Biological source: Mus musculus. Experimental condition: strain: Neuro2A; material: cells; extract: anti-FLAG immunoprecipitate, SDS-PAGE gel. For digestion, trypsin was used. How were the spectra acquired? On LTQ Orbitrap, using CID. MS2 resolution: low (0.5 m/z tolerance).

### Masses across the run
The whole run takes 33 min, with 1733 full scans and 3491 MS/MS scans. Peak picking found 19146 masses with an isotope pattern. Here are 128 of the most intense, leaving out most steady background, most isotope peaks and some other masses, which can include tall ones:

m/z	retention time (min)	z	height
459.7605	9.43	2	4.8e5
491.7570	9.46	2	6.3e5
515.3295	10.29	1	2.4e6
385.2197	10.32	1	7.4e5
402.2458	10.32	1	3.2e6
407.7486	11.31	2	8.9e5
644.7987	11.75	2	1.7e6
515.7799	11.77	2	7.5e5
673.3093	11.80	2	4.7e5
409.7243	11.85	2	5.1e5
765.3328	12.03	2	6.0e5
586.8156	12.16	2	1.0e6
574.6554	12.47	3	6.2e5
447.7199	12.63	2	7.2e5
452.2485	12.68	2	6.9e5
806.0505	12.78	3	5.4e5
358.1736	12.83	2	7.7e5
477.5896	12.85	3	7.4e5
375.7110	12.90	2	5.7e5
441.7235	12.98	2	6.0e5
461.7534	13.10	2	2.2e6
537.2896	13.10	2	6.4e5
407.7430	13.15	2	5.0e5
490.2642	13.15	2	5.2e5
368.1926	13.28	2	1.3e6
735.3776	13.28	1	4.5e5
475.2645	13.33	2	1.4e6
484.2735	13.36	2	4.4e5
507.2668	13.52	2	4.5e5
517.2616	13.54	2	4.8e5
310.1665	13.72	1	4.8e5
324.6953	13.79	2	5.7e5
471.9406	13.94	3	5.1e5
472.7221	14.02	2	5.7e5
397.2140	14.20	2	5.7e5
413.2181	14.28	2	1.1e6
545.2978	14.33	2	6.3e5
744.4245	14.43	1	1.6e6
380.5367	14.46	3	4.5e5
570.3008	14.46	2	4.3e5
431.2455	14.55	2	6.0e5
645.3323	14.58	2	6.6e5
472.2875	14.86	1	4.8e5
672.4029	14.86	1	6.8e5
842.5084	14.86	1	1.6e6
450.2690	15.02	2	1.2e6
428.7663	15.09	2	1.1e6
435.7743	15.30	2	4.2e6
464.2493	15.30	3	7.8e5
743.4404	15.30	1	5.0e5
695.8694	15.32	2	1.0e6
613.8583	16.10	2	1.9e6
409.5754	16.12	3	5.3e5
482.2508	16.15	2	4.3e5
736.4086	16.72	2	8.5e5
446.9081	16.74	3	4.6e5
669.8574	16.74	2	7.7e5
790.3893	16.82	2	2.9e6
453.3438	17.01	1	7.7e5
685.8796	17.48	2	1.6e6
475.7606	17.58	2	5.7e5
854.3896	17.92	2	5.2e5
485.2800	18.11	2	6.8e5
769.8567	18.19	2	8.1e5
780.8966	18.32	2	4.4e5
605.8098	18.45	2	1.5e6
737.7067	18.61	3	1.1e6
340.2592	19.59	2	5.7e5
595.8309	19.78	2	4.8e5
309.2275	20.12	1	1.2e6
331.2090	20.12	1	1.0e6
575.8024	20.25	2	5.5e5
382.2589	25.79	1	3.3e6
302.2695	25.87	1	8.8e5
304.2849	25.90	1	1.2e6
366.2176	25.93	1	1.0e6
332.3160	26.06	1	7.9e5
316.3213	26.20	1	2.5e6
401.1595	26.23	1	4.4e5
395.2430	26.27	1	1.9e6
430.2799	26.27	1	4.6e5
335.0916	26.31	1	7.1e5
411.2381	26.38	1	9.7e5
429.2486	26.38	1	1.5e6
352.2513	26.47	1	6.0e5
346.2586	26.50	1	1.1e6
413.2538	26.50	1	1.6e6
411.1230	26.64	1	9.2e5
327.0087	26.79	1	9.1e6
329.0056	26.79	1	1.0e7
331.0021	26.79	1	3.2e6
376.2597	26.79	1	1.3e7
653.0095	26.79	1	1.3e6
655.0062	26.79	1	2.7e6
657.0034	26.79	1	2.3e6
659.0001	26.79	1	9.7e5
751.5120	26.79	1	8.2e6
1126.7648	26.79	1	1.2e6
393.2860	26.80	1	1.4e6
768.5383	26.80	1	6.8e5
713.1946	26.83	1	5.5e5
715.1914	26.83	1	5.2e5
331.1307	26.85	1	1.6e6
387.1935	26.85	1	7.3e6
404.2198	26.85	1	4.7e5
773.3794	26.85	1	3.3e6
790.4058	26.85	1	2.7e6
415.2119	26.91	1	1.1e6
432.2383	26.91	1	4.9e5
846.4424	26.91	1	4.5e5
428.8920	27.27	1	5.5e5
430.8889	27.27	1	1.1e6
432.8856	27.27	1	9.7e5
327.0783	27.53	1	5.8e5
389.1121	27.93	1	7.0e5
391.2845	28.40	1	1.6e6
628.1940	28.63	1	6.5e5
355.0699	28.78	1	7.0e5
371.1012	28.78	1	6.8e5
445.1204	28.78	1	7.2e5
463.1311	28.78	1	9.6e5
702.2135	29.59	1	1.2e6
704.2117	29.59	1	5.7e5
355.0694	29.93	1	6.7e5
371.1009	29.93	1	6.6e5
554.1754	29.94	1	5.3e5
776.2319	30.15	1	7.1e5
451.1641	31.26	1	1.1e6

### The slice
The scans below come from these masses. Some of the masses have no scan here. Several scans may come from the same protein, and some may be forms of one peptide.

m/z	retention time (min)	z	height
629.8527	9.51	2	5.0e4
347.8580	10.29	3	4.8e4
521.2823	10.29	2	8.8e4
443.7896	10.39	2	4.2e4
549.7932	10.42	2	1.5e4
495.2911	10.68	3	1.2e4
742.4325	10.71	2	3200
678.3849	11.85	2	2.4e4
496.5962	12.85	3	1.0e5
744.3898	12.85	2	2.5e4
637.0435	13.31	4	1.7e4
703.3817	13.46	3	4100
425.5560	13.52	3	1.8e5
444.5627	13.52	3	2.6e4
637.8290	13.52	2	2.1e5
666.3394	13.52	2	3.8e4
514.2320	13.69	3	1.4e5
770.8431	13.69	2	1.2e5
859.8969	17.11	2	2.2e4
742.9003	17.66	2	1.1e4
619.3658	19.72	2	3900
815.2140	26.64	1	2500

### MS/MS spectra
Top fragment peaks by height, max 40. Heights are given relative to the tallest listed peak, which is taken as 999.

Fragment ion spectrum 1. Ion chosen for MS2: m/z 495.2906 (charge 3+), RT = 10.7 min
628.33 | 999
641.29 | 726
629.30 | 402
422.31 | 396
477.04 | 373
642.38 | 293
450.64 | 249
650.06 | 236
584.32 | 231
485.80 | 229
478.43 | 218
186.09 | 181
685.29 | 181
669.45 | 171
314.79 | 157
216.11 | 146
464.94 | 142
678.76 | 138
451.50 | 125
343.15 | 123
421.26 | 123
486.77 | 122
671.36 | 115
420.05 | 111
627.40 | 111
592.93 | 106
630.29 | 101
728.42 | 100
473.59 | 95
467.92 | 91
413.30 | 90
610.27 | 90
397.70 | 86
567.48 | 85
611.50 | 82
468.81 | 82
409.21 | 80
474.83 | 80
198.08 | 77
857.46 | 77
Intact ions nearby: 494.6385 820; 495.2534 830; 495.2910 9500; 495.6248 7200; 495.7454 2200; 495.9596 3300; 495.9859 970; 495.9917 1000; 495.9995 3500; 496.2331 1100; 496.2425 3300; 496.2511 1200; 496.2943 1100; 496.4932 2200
Peak identities:
  186.09 b1
  198.08 b3-H2O++
  314.79 y6++
  413.30 b3
  422.31 y8++
  477.04 b8++
  592.93 y11++
  628.33 y6
  629.30 y6 isotope
  641.29 b5
  642.38 b5 isotope
  650.06 y12++
  669.45 b12++
  728.42 b6
Candidate: (+57.02)-KNILDSKPAANKK
Confidence in the match: 90%

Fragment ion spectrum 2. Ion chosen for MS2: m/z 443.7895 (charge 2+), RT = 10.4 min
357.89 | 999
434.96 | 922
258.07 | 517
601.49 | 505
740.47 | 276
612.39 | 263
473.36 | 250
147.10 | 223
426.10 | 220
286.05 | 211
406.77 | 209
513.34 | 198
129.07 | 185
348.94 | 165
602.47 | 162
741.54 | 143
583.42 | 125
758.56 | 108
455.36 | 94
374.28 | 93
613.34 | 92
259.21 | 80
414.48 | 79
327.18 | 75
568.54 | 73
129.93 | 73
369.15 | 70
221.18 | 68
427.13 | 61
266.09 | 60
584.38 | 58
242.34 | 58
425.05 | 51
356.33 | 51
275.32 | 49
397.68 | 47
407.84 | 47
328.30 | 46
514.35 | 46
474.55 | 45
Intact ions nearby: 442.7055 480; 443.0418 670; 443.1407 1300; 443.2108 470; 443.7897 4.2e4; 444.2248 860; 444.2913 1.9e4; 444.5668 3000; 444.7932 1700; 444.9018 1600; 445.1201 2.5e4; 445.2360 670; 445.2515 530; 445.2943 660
Peak identities:
  129.07 y1-H2O
  147.10 y1
  258.07 a2
  275.32 y2
  286.05 b2
  356.33 y3-H2O
  357.89 y6++
  374.28 y3
  434.96 parent-H2O++
  455.36 y4-H2O
  473.36 y4
  474.55 y4 isotope
  513.34 b4
  514.35 b4 isotope
  583.42 y5-H2O
  601.49 y5
  602.47 y5 isotope
  612.39 b5
  613.34 b5 isotope
  740.47 b6
  741.54 b6 isotope
Candidate: (+57.02)-DLKVVKK
Confidence in the match: 90%

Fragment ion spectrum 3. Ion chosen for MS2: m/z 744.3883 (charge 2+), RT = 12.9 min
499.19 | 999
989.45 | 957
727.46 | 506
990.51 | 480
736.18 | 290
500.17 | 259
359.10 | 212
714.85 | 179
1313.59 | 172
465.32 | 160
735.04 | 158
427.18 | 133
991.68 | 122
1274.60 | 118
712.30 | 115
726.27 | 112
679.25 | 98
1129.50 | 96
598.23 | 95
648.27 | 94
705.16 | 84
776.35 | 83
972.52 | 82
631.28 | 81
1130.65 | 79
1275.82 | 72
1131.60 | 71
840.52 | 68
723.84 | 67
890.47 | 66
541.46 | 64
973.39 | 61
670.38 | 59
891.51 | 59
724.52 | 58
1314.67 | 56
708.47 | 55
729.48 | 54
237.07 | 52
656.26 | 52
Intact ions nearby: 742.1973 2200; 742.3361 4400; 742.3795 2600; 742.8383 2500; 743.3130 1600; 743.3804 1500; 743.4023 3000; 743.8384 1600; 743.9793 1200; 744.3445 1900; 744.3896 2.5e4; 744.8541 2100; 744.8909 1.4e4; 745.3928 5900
Peak identities:
  359.10 y3
  499.19 b4
  500.17 b4 isotope
  598.23 b5
  631.28 y5-NH3
  648.27 y5
  712.30 b6
  776.35 y6
  840.52 b7
  890.47 y7
  972.52 y8-NH3 or a8
  989.45 y8
  990.51 y8 isotope
  1129.50 b9
  1130.65 b9 isotope
  1274.60 y11
  1313.59 b11
  1314.67 b11 isotope
Candidate: (+57.02)-RGLDVNKC(+57.02)EIAR
Confidence in the match: 65%

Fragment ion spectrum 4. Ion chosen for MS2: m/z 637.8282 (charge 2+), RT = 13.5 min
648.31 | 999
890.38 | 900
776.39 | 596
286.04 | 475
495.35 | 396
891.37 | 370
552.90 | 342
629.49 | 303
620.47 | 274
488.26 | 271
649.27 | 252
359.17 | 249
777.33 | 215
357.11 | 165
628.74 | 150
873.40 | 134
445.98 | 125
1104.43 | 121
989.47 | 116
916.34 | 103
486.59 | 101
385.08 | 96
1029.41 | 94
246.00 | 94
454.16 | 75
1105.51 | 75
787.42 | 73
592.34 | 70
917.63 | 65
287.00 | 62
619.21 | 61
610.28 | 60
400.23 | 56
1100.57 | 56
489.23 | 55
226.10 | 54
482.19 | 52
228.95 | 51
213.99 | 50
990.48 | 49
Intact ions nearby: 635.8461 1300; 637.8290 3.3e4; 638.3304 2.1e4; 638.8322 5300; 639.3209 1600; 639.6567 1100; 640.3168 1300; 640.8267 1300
Peak identities:
  246.00 y2
  286.04 b3
  357.11 a4
  359.17 y3
  385.08 b4
  445.98 y7++
  482.19 b5-NH3
  488.26 y4
  489.23 y4 isotope
  495.35 y8++
  552.90 y9++
  610.28 b6-NH3
  628.74 parent-H2O++
  648.31 y5
  649.27 y5 isotope
  776.39 y6
  777.33 y6 isotope
  787.42 b7
  873.40 y7-NH3
  890.38 y7
  891.37 y7 isotope
  916.34 b8
  989.47 y8
  990.48 y8 isotope
  1029.41 b9
  1100.57 b10
  1104.43 y9
  1105.51 y9 isotope
Candidate: GLDVNKC(+57.02)EIAR
Confidence in the match: 99%

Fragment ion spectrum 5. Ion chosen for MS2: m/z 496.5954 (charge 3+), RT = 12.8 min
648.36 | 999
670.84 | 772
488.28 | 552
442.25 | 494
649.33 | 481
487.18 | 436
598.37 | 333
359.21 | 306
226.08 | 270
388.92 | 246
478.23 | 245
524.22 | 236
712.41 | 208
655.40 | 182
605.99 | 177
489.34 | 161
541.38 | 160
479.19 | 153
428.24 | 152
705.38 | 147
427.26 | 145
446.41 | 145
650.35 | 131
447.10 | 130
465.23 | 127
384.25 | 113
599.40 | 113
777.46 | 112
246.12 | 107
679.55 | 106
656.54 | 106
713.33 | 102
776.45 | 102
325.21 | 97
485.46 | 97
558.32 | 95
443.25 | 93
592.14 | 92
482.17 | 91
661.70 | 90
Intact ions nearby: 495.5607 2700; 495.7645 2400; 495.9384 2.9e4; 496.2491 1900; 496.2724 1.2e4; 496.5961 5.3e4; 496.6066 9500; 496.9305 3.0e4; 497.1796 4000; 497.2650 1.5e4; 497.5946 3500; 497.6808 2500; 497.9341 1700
Peak identities:
  246.12 y2
  359.21 y3
  384.25 b3
  388.92 y6++
  488.28 y4
  489.34 y4 isotope
  598.37 b5
  599.40 b5 isotope
  648.36 y5
  649.33 y5 isotope
  712.41 b6
  713.33 b6 isotope
  776.45 y6
Candidate: (+57.02)-RGLDVNKC(+57.02)EIAR
Confidence in the match: 40%

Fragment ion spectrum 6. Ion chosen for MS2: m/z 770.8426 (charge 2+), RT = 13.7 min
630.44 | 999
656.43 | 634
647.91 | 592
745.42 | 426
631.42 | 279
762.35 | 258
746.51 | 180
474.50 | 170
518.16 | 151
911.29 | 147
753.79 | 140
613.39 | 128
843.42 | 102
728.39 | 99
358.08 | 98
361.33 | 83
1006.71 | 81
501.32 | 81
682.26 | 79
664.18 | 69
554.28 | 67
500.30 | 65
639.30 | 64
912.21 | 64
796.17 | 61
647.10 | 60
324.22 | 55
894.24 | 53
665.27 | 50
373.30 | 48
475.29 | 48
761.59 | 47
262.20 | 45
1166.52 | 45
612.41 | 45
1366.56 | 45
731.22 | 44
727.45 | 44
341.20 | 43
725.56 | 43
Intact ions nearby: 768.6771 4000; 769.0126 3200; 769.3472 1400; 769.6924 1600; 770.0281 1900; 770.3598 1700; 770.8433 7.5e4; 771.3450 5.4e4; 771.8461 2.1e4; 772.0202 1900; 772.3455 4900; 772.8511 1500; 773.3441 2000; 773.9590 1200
Peak identities:
  262.20 y2
  341.20 b3-NH3
  358.08 b3
  361.33 y3
  373.30 y6++
  500.30 y4-NH3
  518.16 b4
  612.41 y5-H2O
  613.39 y5-NH3
  630.44 y5
  631.42 y5 isotope
  656.43 y10++
  664.18 b5-NH3
  727.45 y6-H2O
  728.39 y6-NH3
  745.42 y6
  746.51 y6 isotope
  796.17 b6
  843.42 y7-NH3
  894.24 b7-NH3
  911.29 b7
  912.21 b7 isotope
  1166.52 y9-NH3
  1366.56 b11
Candidate: NDQC(+57.02)YDDIRVSR
Confidence in the match: 99%

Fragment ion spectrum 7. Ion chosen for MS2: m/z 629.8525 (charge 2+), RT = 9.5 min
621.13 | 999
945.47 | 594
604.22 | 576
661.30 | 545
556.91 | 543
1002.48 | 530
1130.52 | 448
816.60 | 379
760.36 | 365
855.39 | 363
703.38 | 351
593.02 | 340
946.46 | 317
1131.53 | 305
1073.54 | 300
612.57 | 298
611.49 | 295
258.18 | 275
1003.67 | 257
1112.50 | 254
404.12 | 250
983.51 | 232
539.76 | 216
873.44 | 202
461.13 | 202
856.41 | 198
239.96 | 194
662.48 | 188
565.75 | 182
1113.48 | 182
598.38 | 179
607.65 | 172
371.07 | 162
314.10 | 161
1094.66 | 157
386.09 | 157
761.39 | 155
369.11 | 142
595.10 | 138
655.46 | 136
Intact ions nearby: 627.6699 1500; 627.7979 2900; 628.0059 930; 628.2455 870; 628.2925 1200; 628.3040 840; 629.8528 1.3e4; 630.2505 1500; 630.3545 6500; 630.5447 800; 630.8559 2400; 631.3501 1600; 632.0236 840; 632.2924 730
Peak identities: no assignments
Candidate: no peptide assigned

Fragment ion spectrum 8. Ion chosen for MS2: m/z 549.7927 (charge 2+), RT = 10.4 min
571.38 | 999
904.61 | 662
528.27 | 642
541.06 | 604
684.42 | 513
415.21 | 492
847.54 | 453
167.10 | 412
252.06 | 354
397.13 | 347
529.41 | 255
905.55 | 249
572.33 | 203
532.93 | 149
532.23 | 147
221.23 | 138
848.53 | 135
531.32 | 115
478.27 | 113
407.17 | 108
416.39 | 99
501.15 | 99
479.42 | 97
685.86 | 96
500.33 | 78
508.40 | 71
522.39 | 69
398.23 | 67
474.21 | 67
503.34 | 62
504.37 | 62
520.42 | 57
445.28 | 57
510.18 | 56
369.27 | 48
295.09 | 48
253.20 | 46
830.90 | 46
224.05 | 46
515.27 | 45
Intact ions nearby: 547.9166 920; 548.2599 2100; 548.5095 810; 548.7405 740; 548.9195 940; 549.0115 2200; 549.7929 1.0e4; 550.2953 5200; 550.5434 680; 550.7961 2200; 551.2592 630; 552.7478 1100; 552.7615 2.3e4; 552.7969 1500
Peak identities:
  167.10 a1
  224.05 a2
  252.06 b2
  397.13 b3-H2O
  398.23 b3-H2O isotope
  415.21 b3
  416.39 b3 isotope
  474.21 y4
  500.33 a4
  510.18 b4-H2O
  528.27 b4
  529.41 b4 isotope
  541.06 parent-H2O++
  571.38 y5
  572.33 y5 isotope
  684.42 y6
  847.54 y7
  848.53 y7 isotope
  904.61 y8
  905.55 y8 isotope
Candidate: (+57.02)-HGYIPGKNR
Confidence in the match: 80%
Alternatives: H(+57.02)GYIPGKNR (prob. 5%)

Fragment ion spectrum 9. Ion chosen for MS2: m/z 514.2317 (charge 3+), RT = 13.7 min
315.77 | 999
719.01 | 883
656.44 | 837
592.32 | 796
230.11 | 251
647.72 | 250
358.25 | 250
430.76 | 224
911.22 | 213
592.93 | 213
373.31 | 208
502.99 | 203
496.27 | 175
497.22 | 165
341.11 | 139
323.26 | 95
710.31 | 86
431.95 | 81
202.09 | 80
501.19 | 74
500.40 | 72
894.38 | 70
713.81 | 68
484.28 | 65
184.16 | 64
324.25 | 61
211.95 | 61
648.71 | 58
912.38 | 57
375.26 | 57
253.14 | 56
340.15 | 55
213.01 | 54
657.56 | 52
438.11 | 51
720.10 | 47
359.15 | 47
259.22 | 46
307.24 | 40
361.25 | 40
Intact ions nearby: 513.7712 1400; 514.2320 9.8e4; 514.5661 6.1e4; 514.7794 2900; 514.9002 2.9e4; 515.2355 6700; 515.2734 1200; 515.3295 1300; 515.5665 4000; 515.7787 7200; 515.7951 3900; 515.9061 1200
Same neutral mass as scan 6, in a different charge state and at about the same time. The peaks in common include that scan's b3, b7, y3, y6++ and y10++.
Peak identities:
  202.09 a2
  230.11 b2
  259.22 y4++
  315.77 y5++
  340.15 b3-H2O
  341.11 b3-NH3 or b5++
  358.25 b3
  359.15 b3 isotope
  361.25 y3
  373.31 y6++
  430.76 y7++
  438.11 y10+++
  501.19 b4-NH3
  592.32 y9++
  656.44 y10++
  713.81 y11++
  894.38 b7-NH3
  911.22 b7
  912.38 b7 isotope
Candidate: NDQC(+57.02)YDDIRVSR
Confidence in the match: 99%

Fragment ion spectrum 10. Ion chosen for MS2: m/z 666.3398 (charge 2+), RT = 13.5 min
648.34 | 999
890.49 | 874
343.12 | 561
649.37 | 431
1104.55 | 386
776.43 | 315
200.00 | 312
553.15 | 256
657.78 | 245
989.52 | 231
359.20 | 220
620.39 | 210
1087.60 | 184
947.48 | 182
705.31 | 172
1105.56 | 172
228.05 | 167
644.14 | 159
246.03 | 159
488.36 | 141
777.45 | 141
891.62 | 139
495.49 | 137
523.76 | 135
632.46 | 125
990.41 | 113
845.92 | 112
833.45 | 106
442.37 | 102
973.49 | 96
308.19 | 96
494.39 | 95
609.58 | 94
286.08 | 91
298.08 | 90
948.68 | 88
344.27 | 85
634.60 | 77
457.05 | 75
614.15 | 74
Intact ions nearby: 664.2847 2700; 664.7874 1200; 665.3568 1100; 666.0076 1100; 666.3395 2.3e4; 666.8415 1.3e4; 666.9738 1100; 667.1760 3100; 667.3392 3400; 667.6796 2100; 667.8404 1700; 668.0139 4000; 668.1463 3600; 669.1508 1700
Relative to scan 4, this peptide measures about 57.02 Da heavier. The peaks in common include that scan's y3, y4, y5, y6, y7, y8, y8++ and y9. Moved by the same mass: scan 4's b3 to 343.12, b4 to 442.37, b8 to 973.49.
Peak identities:
  200.00 a2
  228.05 b2
  246.03 y2
  343.12 b3
  359.20 y3
  442.37 b4
  488.36 y4
  495.49 y8++
  609.58 y10++
  648.34 y5
  649.37 y5 isotope
  776.43 y6
  777.45 y6 isotope
  890.49 y7
  891.62 y7 isotope
  973.49 b8
  989.52 y8
  990.41 y8 isotope
  1087.60 y9-NH3
  1104.55 y9
  1105.56 y9 isotope
Candidate: (+57.02)-GLDVNKC(+57.02)EIAR
Confidence in the match: 85%

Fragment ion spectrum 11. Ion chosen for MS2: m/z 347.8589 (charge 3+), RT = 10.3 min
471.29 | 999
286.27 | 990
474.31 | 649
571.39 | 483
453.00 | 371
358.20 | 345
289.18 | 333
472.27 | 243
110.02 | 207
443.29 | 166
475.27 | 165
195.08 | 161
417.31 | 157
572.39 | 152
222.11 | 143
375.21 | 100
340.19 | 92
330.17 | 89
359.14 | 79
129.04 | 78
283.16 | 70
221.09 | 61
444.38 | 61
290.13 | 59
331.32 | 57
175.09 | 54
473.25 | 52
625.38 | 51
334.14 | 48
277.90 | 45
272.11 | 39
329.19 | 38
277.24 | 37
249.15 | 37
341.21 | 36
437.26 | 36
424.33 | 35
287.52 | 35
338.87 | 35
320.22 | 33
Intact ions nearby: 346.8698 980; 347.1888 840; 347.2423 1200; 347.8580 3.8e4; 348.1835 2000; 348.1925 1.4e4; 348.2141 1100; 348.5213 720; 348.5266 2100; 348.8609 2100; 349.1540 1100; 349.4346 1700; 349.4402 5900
Peak identities:
  110.02 imm. H
  175.09 y1
  195.08 b2
  286.27 y5++
  289.18 y2
  330.17 a3
  340.19 b3-H2O
  358.20 b3
  359.14 b3 isotope
  417.31 y3
  424.33 y7++
  453.00 y8++
  471.29 b4
  472.27 b4 isotope
  474.31 y4
  475.27 y4 isotope
  571.39 y5
  572.39 y5 isotope
  625.38 b6
Candidate: HGYIPGKNR
Confidence in the match: 99%

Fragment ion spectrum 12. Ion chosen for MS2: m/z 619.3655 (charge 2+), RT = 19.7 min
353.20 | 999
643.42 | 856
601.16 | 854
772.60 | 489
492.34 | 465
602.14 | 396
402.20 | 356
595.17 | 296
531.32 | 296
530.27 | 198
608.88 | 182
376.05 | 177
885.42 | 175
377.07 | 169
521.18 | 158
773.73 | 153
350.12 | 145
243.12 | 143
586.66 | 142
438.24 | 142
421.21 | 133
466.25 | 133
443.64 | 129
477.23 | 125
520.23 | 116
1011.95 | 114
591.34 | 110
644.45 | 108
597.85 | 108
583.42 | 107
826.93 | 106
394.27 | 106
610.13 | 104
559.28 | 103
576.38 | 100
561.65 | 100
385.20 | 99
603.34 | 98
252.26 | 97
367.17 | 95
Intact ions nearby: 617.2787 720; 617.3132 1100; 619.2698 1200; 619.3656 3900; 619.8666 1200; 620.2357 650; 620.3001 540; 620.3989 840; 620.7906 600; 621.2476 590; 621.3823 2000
Peak identities:
  353.20 b3
  385.20 y3-NH3
  402.20 y3
  438.24 a4
  466.25 b4
  530.27 y4
  595.17 b5
  643.42 y5
  644.45 y5 isotope
  772.60 y6
  773.73 y6 isotope
  885.42 y7
Candidate: (-17.03)-QLQLELKNLR
Confidence in the match: 98%

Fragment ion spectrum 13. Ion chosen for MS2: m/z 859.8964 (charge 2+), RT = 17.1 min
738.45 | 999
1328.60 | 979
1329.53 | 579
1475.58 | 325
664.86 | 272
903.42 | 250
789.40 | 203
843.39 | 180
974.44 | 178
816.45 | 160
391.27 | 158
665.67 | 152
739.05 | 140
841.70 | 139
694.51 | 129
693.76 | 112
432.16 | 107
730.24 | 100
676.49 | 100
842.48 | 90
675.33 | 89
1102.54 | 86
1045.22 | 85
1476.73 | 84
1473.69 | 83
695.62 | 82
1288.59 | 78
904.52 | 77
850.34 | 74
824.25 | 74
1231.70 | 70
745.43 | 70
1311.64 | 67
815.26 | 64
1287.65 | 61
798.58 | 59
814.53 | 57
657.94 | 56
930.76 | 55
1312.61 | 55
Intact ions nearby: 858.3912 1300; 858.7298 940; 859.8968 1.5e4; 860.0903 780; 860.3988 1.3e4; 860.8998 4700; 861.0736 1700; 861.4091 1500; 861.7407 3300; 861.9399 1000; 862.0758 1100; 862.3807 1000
Peak identities:
  391.27 b3
  432.16 y3
  664.86 y11++
  675.33 y5
  738.45 y12++
  745.43 b6
  789.40 y6
  798.58 b7-H2O
  816.45 b7
  903.42 y7
  904.52 y7 isotope
  974.44 y8
  1102.54 y9
  1231.70 y10
  1287.65 b11
  1311.64 y11-NH3
  1312.61 y11-NH3 isotope
  1328.60 y11
  1329.53 y11 isotope
  1473.69 b12
  1475.58 y12
  1476.73 y12 isotope
Candidate: (+57.02)-SVFPEQANNNEWAR
Confidence in the match: 70%

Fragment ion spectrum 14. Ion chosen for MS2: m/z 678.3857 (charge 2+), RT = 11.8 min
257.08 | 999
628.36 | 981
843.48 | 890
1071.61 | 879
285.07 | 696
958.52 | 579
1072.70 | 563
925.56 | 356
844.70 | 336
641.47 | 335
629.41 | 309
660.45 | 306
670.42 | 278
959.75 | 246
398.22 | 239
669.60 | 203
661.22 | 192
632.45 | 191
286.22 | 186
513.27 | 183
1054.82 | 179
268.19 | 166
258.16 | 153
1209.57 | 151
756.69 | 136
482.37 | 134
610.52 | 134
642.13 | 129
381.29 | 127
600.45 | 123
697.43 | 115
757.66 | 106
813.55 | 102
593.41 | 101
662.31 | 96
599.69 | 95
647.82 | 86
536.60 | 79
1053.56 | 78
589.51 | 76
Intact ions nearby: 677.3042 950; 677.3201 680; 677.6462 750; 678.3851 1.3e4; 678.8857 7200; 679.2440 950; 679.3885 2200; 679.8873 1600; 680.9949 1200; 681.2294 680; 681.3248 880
Compared with scan 1, this peptide measures about 128.09 Da lighter. The peaks in common include that scan's y6. Shifted by that mass: that scan's b3 to 285.07 (b2 here), b5 to 513.27 (b4 here), b6 to 600.45 (b5 here).
Peak identities:
  257.08 a2
  268.19 b2-NH3
  285.07 b2
  381.29 b3-NH3
  398.22 b3
  513.27 b4
  536.60 y10++
  600.45 b5
  628.36 y6
  629.41 y6 isotope
  669.60 parent-H2O++
  843.48 y8
  958.52 y9
  1071.61 y10
  1072.70 y10 isotope
  1209.57 b11
Candidate: (+57.02)-NILDSKPAANKK
Confidence in the match: 55%

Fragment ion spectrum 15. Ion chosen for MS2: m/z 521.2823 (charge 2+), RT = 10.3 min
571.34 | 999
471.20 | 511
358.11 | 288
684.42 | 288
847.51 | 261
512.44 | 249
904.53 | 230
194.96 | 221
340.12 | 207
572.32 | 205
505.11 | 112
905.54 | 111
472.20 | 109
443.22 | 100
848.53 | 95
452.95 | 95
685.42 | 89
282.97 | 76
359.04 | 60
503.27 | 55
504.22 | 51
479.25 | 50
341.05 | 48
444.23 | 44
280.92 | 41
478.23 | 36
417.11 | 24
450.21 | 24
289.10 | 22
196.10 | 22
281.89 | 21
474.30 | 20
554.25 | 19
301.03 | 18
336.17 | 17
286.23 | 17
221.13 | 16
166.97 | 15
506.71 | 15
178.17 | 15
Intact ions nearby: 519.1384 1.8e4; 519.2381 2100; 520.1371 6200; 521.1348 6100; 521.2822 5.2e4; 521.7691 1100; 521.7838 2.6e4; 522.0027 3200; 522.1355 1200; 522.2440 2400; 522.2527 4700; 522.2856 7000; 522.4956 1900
Same neutral mass as scan 11, in a different charge state and at about the same time. Recurring here: that scan's b2, b3, b4, y2, y3, y4, y5 and y8++.
Peak identities:
  194.96 b2
  289.10 y2
  340.12 b3-H2O
  358.11 b3
  359.04 b3 isotope
  417.11 y3
  443.22 a4
  452.95 y8++
  471.20 b4
  472.20 b4 isotope
  474.30 y4
  512.44 parent-H2O++
  571.34 y5
  572.32 y5 isotope
  684.42 y6
  685.42 y6 isotope
  847.51 y7
  848.53 y7 isotope
  904.53 y8
  905.54 y8 isotope
Candidate: HGYIPGKNR
Confidence in the match: 99%

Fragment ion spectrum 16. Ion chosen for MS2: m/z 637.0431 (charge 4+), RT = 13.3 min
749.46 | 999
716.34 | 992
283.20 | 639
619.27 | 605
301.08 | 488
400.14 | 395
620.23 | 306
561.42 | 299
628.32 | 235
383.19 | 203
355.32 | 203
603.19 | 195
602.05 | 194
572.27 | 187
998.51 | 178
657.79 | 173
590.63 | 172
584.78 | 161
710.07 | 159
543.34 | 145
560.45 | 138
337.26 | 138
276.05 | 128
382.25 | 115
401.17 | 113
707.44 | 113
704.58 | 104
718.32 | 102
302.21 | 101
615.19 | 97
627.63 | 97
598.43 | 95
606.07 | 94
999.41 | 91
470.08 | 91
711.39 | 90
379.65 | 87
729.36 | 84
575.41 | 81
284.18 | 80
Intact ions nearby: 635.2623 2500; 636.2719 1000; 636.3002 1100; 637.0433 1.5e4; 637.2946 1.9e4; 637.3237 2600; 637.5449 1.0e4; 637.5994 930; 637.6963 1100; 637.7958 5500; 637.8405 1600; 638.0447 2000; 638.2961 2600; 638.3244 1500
Peak identities:
  560.45 y9++
  603.19 y5
  716.34 y6
Candidate: TYLERHMSEFMEC(+57.02)NLDELVK at M+1
Confidence in the match: 25%
Alternatives: TYLERHMSEFMEC(+57.02)N(+0.98)LDELVK (prob. 10%); SKFSFLASDTEEEEENSSAGPGAR (prob. 5%)

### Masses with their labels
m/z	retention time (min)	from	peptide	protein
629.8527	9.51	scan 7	not assigned	-
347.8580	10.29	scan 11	HGYIPGKNR	Coro1c
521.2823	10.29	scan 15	HGYIPGKNR	Coro1c
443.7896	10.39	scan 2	(+57.02)-DLKVVKK	Coro1c
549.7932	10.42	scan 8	(+57.02)-HGYIPGKNR (site uncertain)	Coro1c
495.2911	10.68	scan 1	(+57.02)-KNILDSKPAANKK	Coro1c
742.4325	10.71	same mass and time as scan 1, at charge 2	(+57.02)-KNILDSKPAANKK	Coro1c
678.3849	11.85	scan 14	(+57.02)-NILDSKPAANKK (uncertain)	Coro1c, if the peptide is right
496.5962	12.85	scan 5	(+57.02)-RGLDVNKC(+57.02)EIAR (only a guess)	Coro1c, if the peptide is right
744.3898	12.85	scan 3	(+57.02)-RGLDVNKC(+57.02)EIAR (uncertain)	Coro1c, if the peptide is right
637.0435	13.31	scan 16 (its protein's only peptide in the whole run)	TYLERHMSEFMEC(+57.02)NLDELVK at M+1 (only a guess)	Psma1, if the peptide is right (rests on one peptide)
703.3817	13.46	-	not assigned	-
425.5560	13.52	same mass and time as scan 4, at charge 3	GLDVNKC(+57.02)EIAR	Coro1c
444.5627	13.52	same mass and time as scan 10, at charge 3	(+57.02)-GLDVNKC(+57.02)EIAR	Coro1c
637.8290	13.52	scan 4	GLDVNKC(+57.02)EIAR	Coro1c
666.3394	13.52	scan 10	(+57.02)-GLDVNKC(+57.02)EIAR	Coro1c
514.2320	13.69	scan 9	NDQC(+57.02)YDDIRVSR	Coro1c
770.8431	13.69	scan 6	NDQC(+57.02)YDDIRVSR	Coro1c
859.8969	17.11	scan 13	(+57.02)-SVFPEQANNNEWAR (uncertain)	Psmd3, if the peptide is right
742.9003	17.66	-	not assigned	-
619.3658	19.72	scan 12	(-17.03)-QLQLELKNLR	Coro2b
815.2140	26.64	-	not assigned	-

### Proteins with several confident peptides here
- Scans 1, 2, 4, 6, 8, 9, 10, 11 and 15: 5 peptides of Coronin-1C (Coro1c, Q9WUM4). These scans cover residues 20-31, 324-334 and 392-419 of its 474 residues. Scans 3, 5 and 14 may belong here too.